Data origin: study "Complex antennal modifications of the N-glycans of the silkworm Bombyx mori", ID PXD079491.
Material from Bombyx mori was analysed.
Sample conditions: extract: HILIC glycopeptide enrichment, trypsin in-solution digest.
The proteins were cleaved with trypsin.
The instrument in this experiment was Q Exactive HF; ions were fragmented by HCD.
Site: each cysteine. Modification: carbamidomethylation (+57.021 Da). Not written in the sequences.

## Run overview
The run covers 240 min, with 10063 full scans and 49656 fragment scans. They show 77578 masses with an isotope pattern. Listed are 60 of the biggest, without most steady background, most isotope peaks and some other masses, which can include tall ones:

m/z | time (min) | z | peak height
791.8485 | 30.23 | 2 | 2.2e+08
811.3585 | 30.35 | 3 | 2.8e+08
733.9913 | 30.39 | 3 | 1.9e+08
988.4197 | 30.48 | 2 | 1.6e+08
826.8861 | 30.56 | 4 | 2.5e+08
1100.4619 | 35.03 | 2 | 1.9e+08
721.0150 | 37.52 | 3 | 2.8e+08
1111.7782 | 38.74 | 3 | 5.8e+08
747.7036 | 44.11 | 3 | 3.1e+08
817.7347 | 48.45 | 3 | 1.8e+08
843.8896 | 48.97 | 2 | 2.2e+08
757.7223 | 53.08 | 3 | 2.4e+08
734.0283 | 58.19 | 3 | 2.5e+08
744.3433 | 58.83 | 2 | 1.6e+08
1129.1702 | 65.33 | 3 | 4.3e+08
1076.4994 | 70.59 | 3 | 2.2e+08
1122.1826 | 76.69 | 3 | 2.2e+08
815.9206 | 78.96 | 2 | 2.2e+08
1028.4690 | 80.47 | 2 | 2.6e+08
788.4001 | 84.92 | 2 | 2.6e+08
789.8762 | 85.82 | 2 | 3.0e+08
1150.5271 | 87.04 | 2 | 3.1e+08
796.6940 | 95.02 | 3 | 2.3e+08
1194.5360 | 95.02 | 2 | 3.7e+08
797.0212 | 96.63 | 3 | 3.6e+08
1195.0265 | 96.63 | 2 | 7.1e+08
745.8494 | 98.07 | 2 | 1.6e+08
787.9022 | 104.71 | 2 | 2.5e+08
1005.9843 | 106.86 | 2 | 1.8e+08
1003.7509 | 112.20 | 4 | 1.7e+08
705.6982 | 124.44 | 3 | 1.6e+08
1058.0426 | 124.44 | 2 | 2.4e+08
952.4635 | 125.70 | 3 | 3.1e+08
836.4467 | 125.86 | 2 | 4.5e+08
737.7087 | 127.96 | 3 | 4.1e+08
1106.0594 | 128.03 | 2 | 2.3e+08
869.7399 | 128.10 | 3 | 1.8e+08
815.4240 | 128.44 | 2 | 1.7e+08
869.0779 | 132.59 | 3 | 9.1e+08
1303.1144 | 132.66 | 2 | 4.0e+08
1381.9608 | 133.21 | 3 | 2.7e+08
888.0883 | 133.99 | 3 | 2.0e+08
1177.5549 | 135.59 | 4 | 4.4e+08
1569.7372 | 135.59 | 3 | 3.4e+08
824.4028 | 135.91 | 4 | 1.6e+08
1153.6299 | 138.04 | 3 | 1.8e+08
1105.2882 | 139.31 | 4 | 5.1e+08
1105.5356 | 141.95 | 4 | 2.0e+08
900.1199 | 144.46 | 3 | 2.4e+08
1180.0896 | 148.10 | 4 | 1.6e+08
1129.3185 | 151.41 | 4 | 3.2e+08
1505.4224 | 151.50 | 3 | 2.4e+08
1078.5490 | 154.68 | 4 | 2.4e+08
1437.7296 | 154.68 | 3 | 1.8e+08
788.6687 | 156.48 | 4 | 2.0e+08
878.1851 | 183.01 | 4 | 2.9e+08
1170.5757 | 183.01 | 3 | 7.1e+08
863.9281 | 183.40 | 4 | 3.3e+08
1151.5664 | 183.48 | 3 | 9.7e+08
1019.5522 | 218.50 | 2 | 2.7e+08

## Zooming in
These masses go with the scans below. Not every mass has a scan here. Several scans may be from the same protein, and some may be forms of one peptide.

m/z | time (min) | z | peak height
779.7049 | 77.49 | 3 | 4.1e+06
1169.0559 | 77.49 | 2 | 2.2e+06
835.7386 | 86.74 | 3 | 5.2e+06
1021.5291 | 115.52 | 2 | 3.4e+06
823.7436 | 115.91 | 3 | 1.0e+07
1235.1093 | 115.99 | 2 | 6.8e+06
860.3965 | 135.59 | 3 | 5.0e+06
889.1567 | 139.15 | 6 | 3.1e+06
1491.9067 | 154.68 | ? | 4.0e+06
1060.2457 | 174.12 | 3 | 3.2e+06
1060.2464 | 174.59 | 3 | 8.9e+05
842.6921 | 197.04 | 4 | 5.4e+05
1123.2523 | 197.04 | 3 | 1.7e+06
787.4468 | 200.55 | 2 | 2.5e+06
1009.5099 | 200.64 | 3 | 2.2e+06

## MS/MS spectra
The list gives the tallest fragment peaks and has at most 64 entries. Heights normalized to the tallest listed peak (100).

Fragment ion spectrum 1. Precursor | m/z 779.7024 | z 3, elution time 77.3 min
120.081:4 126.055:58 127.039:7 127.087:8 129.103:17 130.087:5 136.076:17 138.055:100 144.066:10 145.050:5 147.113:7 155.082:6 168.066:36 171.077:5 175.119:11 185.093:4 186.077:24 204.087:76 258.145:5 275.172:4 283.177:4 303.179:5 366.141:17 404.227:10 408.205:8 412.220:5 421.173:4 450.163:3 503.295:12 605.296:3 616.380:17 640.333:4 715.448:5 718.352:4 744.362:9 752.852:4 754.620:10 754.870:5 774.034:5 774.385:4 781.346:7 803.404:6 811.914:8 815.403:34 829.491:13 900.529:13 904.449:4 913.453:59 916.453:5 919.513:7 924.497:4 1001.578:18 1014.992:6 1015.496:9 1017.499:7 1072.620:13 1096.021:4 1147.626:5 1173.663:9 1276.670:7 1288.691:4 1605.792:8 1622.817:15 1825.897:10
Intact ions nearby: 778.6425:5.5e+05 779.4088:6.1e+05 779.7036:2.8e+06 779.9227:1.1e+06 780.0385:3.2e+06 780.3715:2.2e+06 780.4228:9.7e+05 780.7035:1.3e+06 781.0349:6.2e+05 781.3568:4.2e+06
Ranked matches:
  YEQLAQDSVGASATTPSGDVANR	highly likely, 90%
Peak identities:
175.12 → y1+
718.35 → y7+
815.40 → y8+
408.21 → y8++
916.45 → y9+
1017.50 → y10+
421.17 → b3+
605.30 → b5+
774.03 → parent-NH3+++
136.08 → immonium Y

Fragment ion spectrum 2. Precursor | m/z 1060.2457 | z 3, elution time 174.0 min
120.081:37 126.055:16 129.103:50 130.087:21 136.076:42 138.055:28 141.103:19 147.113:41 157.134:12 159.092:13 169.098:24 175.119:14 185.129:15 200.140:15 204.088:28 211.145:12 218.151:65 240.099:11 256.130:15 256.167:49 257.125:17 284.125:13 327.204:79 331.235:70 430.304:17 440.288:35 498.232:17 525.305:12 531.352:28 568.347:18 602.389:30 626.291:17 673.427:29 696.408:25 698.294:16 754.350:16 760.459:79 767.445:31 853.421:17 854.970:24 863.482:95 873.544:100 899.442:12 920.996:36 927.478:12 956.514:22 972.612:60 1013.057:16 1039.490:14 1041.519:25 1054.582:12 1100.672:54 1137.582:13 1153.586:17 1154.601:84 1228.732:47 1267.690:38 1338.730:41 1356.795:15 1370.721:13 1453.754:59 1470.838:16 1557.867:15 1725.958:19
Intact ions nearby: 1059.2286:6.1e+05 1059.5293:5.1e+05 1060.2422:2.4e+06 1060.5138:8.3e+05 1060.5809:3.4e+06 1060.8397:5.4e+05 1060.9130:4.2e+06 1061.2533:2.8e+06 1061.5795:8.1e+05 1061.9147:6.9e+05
Ranked matches:
  AALAIQQACNLLADPASNQQQVLSAATVIAK	almost certain, 99%
Peak identities:
147.11 → y1+
218.15 → y2+
331.24 → y3+
430.30 → y4+
531.35 → y5+
602.39 → y6+
673.43 → y7+
760.46 → y8+
873.54 → y9+
972.61 → y10+
1100.67 → y11+
1228.73 → y12+
1356.80 → y13+
1470.84 → y14+
1557.87 → y15+
1725.96 → y17+
863.48 → y17++
921.00 → y18++
956.51 → y19++
1013.06 → y20++
256.17 → b3+
327.20 → b4+
440.29 → b5+
568.35 → b6+
696.41 → b7+
767.45 → b8+
927.48 → b9+
1041.52 → b10+
1154.60 → b11+
1267.69 → b12+
1338.73 → b13+
1453.75 → b14+
129.10 → y1-H2O+
130.09 → y1-NH3+
200.14 → y2-H2O+
854.97 → y17-NH3++
1137.58 → b11-NH3+
141.10 → internal PA-CO
157.13 → internal AL-CO
169.10 → internal PA
185.13 → internal AL
256.13 → internal PAS
257.13 → internal QQ
284.13 → internal ADP
498.23 → internal PASNQ
626.29 → internal PASNQQ

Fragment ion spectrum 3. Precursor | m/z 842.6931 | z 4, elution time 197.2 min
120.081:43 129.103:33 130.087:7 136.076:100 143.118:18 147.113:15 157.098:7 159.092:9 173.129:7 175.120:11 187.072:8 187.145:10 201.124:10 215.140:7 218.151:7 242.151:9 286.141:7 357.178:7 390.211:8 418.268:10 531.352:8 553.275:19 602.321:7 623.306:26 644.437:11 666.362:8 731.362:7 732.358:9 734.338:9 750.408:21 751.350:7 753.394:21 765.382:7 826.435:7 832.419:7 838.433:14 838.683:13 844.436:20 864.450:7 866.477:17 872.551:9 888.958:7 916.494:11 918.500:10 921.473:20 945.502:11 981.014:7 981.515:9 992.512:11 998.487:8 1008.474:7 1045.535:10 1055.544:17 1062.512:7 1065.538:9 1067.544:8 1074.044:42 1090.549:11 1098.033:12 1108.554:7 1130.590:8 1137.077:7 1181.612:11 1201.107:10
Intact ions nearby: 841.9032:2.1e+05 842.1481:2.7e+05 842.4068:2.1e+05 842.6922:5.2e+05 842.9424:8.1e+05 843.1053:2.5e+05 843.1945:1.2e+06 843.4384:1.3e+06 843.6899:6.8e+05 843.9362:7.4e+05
Ranked matches:
  VGEASTSVLYTIGEETEEDKQTQDILLSLAK	almost certain, 99%
Peak identities:
147.11 → y1+
218.15 → y2+
418.27 → y4+
531.35 → y5+
644.44 → y6+
872.55 → y8+
916.49 → y16++
981.01 → y17++
1045.54 → y18++
1074.04 → y19++
1130.59 → y20++
157.10 → b2+
286.14 → b3+
357.18 → b4+
731.36 → b8+
1108.55 → b11+
130.09 → y1-NH3+
201.12 → y2-NH3+
1065.54 → y19-NH3++
826.44 → b9-H2O+
1090.55 → b11-H2O+
129.10 → a2+
838.43 → parent-NH3++++
187.07 → internal GE
187.15 → internal TI-CO
215.14 → internal TI
136.08 → immonium Y
838.68 → parent-NH3++++ M+1
981.52 → y17++ M+1

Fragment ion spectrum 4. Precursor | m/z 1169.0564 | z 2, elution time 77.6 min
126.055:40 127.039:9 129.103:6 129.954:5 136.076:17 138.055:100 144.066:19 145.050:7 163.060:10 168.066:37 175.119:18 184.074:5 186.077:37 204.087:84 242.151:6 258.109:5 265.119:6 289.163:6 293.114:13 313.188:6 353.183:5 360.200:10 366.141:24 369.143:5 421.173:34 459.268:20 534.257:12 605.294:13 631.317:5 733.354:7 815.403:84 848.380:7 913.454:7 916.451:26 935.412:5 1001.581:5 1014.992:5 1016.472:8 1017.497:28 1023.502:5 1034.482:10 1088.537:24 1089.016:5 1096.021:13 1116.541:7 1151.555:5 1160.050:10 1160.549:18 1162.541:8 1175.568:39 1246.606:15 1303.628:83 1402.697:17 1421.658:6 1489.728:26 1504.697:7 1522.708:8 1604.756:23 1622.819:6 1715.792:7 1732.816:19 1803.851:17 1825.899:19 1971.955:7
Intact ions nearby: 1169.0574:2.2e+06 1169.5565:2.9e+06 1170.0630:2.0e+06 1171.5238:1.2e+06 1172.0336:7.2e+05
Same neutral mass as scan 1, in a different charge state and at about the same time. The peaks in common include that scan's b3+, b5+, y1+, y8+, y9+ and y10+.
Ranked matches:
  YEQLAQDSVGASATTPSGDVANR	almost certain, 99%
Peak identities:
175.12 → y1+
289.16 → y2+
360.20 → y3+
459.27 → y4+
631.32 → y6+
815.40 → y8+
916.45 → y9+
1017.50 → y10+
1088.54 → y11+
1175.57 → y12+
1246.61 → y13+
1303.63 → y14+
1402.70 → y15+
1489.73 → y16+
1604.76 → y17+
1732.82 → y18+
1803.85 → y19+
293.11 → b2+
421.17 → b3+
534.26 → b4+
605.29 → b5+
733.35 → b6+
848.38 → b7+
935.41 → b8+
1034.48 → b9+
1162.54 → b11+
1421.66 → b14+
1522.71 → b15+
1715.79 → y18-NH3+
1016.47 → b9-H2O+
1504.70 → b15-H2O+
265.12 → a2+
1160.05 → parent-H2O++
1160.55 → parent-NH3++
242.15 → internal QL
258.11 → internal EQ
313.19 → internal QLA
136.08 → immonium Y

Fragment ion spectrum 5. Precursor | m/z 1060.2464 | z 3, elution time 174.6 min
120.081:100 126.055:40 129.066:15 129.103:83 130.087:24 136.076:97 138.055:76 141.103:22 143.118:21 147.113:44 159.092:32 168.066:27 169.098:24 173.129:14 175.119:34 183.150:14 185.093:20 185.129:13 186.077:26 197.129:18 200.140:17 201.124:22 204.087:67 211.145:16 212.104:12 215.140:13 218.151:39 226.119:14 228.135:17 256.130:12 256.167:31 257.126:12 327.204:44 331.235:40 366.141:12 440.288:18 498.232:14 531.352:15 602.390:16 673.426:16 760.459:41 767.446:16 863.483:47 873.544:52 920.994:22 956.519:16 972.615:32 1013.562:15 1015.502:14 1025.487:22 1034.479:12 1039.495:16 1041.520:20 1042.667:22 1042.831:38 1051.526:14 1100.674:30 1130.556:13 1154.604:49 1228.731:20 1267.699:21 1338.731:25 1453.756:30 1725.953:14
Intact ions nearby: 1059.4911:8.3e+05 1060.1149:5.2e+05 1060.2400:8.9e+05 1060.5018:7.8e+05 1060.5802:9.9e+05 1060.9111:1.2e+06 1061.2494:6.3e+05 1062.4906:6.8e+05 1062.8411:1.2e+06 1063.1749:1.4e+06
The same precursor as scan 2. Shared peaks include that scan's y9+, y10+, y11+, y12+, y17+, y17++, y18++ and y19++.
Ranked matches:
  AALAIQQACNLLADPASNQQQVLSAATVIAK	almost certain, 99%
Peak identities:
147.11 → y1+
218.15 → y2+
331.24 → y3+
531.35 → y5+
602.39 → y6+
673.43 → y7+
760.46 → y8+
873.54 → y9+
972.62 → y10+
1100.67 → y11+
1228.73 → y12+
1725.95 → y17+
863.48 → y17++
920.99 → y18++
956.52 → y19++
256.17 → b3+
327.20 → b4+
440.29 → b5+
767.45 → b8+
1041.52 → b10+
1154.60 → b11+
1267.70 → b12+
1338.73 → b13+
1453.76 → b14+
129.10 → y1-H2O+
130.09 → y1-NH3+
200.14 → y2-H2O+
201.12 → y2-NH3+
141.10 → internal PA-CO
169.10 → internal PA
185.13 → internal AL
228.14 → internal NL
256.13 → internal PAS
257.13 → internal QQ
498.23 → internal PASNQ

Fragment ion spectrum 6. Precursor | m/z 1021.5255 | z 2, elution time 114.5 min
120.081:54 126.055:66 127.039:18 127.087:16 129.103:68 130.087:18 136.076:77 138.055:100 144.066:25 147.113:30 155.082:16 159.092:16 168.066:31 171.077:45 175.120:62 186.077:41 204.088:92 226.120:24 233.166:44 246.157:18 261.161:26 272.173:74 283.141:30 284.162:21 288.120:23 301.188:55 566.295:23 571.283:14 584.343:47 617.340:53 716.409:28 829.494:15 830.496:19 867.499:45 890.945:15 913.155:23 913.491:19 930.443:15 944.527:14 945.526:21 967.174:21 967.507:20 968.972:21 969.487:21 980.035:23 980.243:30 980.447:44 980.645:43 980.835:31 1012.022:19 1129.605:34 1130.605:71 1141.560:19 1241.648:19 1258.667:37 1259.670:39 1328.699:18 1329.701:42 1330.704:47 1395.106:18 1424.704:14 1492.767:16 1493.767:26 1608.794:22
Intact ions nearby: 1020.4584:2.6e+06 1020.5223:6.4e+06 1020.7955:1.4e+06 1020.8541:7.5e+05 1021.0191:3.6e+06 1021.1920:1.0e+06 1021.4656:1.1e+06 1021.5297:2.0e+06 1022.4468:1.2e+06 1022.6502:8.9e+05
Ranked matches:
  FITADYAQGQDIVGSQVAR via the M+3 peak	highly likely, 85%
  FITADYAQ(+0.98)GQDIVGSQVAR via the M+2 peak	less likely, 5%
  FITADYAQGQ(+0.98)DIVGSQVAR via the M+2 peak	less likely, 5%
Peak identities for the leading candidate:
175.12 → y1+
246.16 → y2+
617.34 → y6+
716.41 → y7+
829.49 → y8+
944.53 → y9+
1129.61 → y11+
1328.70 → y13+
261.16 → b2+
233.17 → a2+
288.12 → internal TAD
120.08 → immonium F
136.08 → immonium Y
830.50 → y8+ M+1
945.53 → y9+ M+1
1130.61 → y11+ M+1
1329.70 → y13+ M+1
1330.70 → y13+ M+2

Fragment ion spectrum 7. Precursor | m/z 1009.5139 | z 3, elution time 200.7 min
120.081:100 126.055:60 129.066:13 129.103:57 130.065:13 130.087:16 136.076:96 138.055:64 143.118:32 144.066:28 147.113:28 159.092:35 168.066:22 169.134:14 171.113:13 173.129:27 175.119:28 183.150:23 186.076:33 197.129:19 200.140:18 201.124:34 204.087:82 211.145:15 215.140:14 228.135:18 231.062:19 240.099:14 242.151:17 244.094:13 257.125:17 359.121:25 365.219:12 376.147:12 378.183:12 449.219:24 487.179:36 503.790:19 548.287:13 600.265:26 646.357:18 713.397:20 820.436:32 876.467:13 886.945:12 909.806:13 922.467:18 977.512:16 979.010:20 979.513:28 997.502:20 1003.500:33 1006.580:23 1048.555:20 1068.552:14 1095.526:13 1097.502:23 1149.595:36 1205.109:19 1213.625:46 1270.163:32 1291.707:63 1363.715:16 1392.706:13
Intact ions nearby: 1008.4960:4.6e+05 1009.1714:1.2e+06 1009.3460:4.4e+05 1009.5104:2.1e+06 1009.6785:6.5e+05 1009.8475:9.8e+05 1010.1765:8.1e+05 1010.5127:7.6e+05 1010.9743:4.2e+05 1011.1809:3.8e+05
Ranked matches:
  DDQQLQNNIIAAATHCALATSQLVACAK via the M+1 peak	almost certain, 99%
Peak identities:
147.11 → y1+
378.18 → y3+
449.22 → y4+
548.29 → y5+
876.47 → y8+
977.51 → y9+
1048.56 → y10+
1392.71 → y13+
886.95 → y17++
922.47 → y18++
979.01 → y19++
1149.60 → y22++
1213.63 → y23++
1270.16 → y24++
231.06 → b2+
359.12 → b3+
487.18 → b4+
600.27 → b5+
129.10 → y1-H2O+
130.09 → y1-NH3+
200.14 → y2-H2O+
201.12 → y2-NH3+
1205.11 → y23-NH3++
1003.50 → parent-NH3+++
979.51 → y19++ M+1

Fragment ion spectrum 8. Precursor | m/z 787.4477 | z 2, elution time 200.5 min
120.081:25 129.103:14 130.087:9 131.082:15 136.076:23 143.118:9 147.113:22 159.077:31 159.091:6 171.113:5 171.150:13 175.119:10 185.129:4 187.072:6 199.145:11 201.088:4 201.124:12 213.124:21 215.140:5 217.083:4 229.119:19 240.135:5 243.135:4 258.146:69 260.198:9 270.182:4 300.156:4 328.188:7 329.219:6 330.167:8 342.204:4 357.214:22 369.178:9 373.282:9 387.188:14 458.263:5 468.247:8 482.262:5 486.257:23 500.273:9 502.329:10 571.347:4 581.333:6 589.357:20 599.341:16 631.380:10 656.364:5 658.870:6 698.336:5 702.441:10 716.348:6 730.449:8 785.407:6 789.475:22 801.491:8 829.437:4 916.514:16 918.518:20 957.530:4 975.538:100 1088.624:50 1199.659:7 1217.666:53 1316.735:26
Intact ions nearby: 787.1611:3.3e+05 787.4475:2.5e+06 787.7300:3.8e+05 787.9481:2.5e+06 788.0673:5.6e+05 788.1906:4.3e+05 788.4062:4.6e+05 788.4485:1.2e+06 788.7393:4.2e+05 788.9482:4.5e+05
Ranked matches:
  SAVVELGESISELIK	almost certain, 99%
Peak identities:
147.11 → y1+
260.20 → y2+
373.28 → y3+
502.33 → y4+
589.36 → y5+
702.44 → y6+
789.48 → y7+
918.52 → y8+
975.54 → y9+
1088.62 → y10+
1217.67 → y11+
1316.74 → y12+
658.87 → y12++
159.08 → b2+
258.15 → b3+
357.21 → b4+
486.26 → b5+
599.34 → b6+
656.36 → b7+
785.41 → b8+
129.10 → y1-H2O+
130.09 → y1-NH3+
571.35 → y5-H2O+
957.53 → y9-H2O+
1199.66 → y11-H2O+
240.14 → b3-H2O+
468.25 → b5-H2O+
581.33 → b6-H2O+
131.08 → a2+
329.22 → a4+
458.26 → a5+
143.12 → internal AV-CO
171.11 → internal AV
171.15 → internal VV-CO
187.07 → internal GE
199.15 → internal VV
201.12 → internal SI
215.14 → internal EL-CO
217.08 → internal ES
229.12 → internal VE
243.14 → internal EL
270.18 → internal AVV
300.16 → internal ELG
328.19 → internal VVE
330.17 → internal ESI
342.20 → internal VEL
387.19 → internal LGES

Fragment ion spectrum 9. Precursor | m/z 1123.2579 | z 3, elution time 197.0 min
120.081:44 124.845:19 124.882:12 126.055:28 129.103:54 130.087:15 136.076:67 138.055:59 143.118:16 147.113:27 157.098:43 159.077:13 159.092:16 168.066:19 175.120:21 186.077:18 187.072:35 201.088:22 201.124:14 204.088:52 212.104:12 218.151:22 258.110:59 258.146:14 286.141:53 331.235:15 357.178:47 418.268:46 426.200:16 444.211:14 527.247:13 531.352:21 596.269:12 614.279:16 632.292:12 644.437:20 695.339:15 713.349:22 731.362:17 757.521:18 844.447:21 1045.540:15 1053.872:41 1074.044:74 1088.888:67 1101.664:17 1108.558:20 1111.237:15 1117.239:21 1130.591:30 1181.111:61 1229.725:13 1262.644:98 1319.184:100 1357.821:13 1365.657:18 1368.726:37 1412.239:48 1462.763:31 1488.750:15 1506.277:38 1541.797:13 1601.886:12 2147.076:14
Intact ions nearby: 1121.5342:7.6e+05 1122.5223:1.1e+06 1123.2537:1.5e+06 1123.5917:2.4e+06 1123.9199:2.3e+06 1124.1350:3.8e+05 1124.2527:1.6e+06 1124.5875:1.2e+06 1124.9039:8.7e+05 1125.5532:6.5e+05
Same neutral mass as scan 3, at another charge and at about the same time. Recurring here: that scan's y1+, y2+, y4+, y5+, y6+, y18++, y19++ and y20++.
Ranked matches:
  VGEASTSVLYTIGEETEEDKQTQDILLSLAK	almost certain, 99%
Peak identities:
147.11 → y1+
218.15 → y2+
331.24 → y3+
418.27 → y4+
531.35 → y5+
644.44 → y6+
757.52 → y7+
1101.66 → y10+
1229.73 → y11+
1357.82 → y12+
1601.89 → y14+
1045.54 → y18++
2147.08 → y19+
1074.04 → y19++
1130.59 → y20++
1181.11 → y21++
1262.64 → y22++
1319.18 → y23++
1368.73 → y24++
1412.24 → y25++
1462.76 → y26++
1506.28 → y27++
1541.80 → y28++
157.10 → b2+
286.14 → b3+
357.18 → b4+
444.21 → b5+
632.29 → b7+
731.36 → b8+
844.45 → b9+
1108.56 → b11+
130.09 → y1-NH3+
201.12 → y2-NH3+
426.20 → b5-H2O+
527.25 → b6-H2O+
614.28 → b7-H2O+
713.35 → b8-H2O+
129.10 → a2+
258.15 → a3+
1117.24 → parent-H2O+++
159.08 → internal AS
187.07 → internal GE
201.09 → internal EA
258.11 → internal GEA
136.08 → immonium Y

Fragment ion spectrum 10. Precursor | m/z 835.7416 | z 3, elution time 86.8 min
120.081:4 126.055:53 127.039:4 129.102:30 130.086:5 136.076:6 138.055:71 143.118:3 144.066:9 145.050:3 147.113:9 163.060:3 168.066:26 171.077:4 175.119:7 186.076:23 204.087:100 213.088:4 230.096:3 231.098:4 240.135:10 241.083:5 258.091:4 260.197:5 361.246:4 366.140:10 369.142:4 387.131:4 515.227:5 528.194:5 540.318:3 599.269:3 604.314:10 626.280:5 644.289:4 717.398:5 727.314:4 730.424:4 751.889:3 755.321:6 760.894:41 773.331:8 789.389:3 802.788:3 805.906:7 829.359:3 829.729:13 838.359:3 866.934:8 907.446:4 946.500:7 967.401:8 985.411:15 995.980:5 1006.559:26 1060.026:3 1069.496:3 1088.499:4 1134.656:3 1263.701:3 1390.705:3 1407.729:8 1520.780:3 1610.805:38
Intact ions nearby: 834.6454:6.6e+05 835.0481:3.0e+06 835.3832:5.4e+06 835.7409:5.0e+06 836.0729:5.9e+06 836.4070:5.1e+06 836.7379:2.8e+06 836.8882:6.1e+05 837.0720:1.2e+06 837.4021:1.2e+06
Ranked matches:
  EEQKEEPDPCEKPNYGTLTLK	almost certain, 99%
Peak identities:
147.11 → y1+
260.20 → y2+
361.25 → y3+
1006.56 → y9+
1134.66 → y10+
1263.70 → y11+
1520.78 → y13+
760.89 → y13++
866.93 → y15++
995.98 → y17++
1060.03 → y18++
644.29 → b5+
773.33 → b6+
985.41 → b8+
129.10 → y1-H2O+
130.09 → y1-NH3+
751.89 → y13-H2O++
241.08 → b2-H2O+
369.14 → b3-H2O+
626.28 → b5-H2O+
755.32 → b6-H2O+
967.40 → b8-H2O+
231.10 → a2+
829.73 → parent-H2O+++
515.23 → internal PCEK
727.31 → internal PDPCEK
136.08 → immonium Y

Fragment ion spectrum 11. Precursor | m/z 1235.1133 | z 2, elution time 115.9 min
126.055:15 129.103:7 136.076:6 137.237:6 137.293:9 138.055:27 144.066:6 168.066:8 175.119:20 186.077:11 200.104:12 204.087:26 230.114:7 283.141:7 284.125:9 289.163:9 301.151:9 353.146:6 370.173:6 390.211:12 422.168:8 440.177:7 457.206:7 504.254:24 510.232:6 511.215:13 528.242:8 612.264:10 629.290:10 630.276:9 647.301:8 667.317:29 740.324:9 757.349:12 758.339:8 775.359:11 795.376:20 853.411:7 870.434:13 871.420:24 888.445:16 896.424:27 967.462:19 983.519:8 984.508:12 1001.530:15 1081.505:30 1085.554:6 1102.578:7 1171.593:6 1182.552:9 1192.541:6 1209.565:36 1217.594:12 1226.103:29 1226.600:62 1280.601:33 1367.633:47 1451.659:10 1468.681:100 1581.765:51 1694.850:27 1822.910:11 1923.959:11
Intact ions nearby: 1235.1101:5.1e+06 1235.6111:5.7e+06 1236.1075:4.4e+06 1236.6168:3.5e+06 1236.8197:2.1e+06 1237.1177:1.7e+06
Ranked matches:
  QATSSATQLITSAQNATQYNTNR	almost certain, 99%
Peak identities:
175.12 → y1+
289.16 → y2+
390.21 → y3+
504.25 → y4+
667.32 → y5+
795.38 → y6+
896.42 → y7+
967.46 → y8+
1081.51 → y9+
1209.57 → y10+
1280.60 → y11+
1367.63 → y12+
1468.68 → y13+
1581.77 → y14+
1694.85 → y15+
1822.91 → y16+
1923.96 → y17+
200.10 → b2+
301.15 → b3+
647.30 → b7+
775.36 → b8+
888.45 → b9+
1001.53 → b10+
1102.58 → b11+
1192.54 → y10-NH3+
1451.66 → y13-NH3+
283.14 → b3-H2O+
284.13 → b3-NH3+
370.17 → b4-H2O+
457.21 → b5-H2O+
528.24 → b6-H2O+
629.29 → b7-H2O+
630.28 → b7-NH3+
757.35 → b8-H2O+
758.34 → b8-NH3+
870.43 → b9-H2O+
871.42 → b9-NH3+
983.52 → b10-H2O+
984.51 → b10-NH3+
1085.55 → b11-NH3+
1171.59 → b12-H2O+
1226.10 → parent-H2O++
1226.60 → parent-NH3++
230.11 → internal TQ
136.08 → immonium Y

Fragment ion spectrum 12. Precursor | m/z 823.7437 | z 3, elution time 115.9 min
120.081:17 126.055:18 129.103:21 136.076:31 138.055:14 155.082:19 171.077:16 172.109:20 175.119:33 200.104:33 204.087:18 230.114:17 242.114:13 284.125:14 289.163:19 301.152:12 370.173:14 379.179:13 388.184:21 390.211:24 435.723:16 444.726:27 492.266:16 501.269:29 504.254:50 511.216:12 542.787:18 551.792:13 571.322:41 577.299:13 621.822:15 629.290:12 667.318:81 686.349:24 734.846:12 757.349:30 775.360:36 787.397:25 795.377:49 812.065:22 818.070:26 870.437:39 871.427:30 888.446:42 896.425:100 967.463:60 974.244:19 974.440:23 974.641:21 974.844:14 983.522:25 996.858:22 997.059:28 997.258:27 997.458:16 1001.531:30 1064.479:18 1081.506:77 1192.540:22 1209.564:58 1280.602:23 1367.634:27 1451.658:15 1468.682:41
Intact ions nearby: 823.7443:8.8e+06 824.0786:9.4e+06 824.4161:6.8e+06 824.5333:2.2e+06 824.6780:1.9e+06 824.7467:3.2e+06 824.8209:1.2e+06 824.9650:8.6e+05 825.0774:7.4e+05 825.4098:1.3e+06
The same neutral mass as scan 11, in a different charge state and at about the same time. Shared peaks include that scan's y6+, y7+, y8+, y9+, y10+, y11+, y12+ and y13+.
Ranked matches:
  QATSSATQLITSAQNATQYNTNR	almost certain, 99%
Peak identities:
175.12 → y1+
289.16 → y2+
390.21 → y3+
504.25 → y4+
667.32 → y5+
795.38 → y6+
896.43 → y7+
967.46 → y8+
1081.51 → y9+
1209.56 → y10+
1280.60 → y11+
1367.63 → y12+
1468.68 → y13+
734.85 → y13++
200.10 → b2+
301.15 → b3+
388.18 → b4+
775.36 → b8+
888.45 → b9+
1001.53 → b10+
1064.48 → y9-NH3+
1192.54 → y10-NH3+
1451.66 → y13-NH3+
284.13 → b3-NH3+
370.17 → b4-H2O+
629.29 → b7-H2O+
757.35 → b8-H2O+
870.44 → b9-H2O+
983.52 → b10-H2O+
172.11 → a2+
818.07 → parent-NH3+++
230.11 → internal TQ
136.08 → immonium Y

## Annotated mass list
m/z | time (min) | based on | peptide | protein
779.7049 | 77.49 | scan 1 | YEQLAQDSVGASATTPSGDVANR | Talin-1 (A0A8R2M506)
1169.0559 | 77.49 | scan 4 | YEQLAQDSVGASATTPSGDVANR | Talin-1 (A0A8R2M506)
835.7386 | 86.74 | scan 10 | EEQKEEPDPCEKPNYGTLTLK | Talin-1 (A0A8R2M506)
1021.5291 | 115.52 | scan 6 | FITADYAQGQDIVGSQVAR via the M+3 peak | Talin-1 (A0A8R2M506)
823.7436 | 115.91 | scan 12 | QATSSATQLITSAQNATQYNTNR | Talin-1 (A0A8R2M506)
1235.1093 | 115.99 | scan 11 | QATSSATQLITSAQNATQYNTNR | Talin-1 (A0A8R2M506)
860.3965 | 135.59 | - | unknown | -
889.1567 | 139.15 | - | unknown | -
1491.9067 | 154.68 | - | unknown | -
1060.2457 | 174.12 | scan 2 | AALAIQQACNLLADPASNQQQVLSAATVIAK | Talin-1 (A0A8R2M506)
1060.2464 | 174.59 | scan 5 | AALAIQQACNLLADPASNQQQVLSAATVIAK | Talin-1 (A0A8R2M506)
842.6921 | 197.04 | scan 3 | VGEASTSVLYTIGEETEEDKQTQDILLSLAK | Talin-1 (A0A8R2M506)
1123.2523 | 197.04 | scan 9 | VGEASTSVLYTIGEETEEDKQTQDILLSLAK | Talin-1 (A0A8R2M506)
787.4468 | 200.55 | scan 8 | SAVVELGESISELIK | Talin-1 (A0A8R2M506)
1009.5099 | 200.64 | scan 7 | DDQQLQNNIIAAATHCALATSQLVACAK via the M+1 peak | Talin-1 (A0A8R2M506)

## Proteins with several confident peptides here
- Scans 1, 2, 3, 4, 5, 6, 7, 8, 9, 10, 11 and 12: 8 peptides of Talin-1 (A0A8R2M506). These scans cover residues 135-155, 665-695, 717-744, 919-937, 944-966, 1481-1511, 1908-1930 and 1933-1947 of its 3601 residues.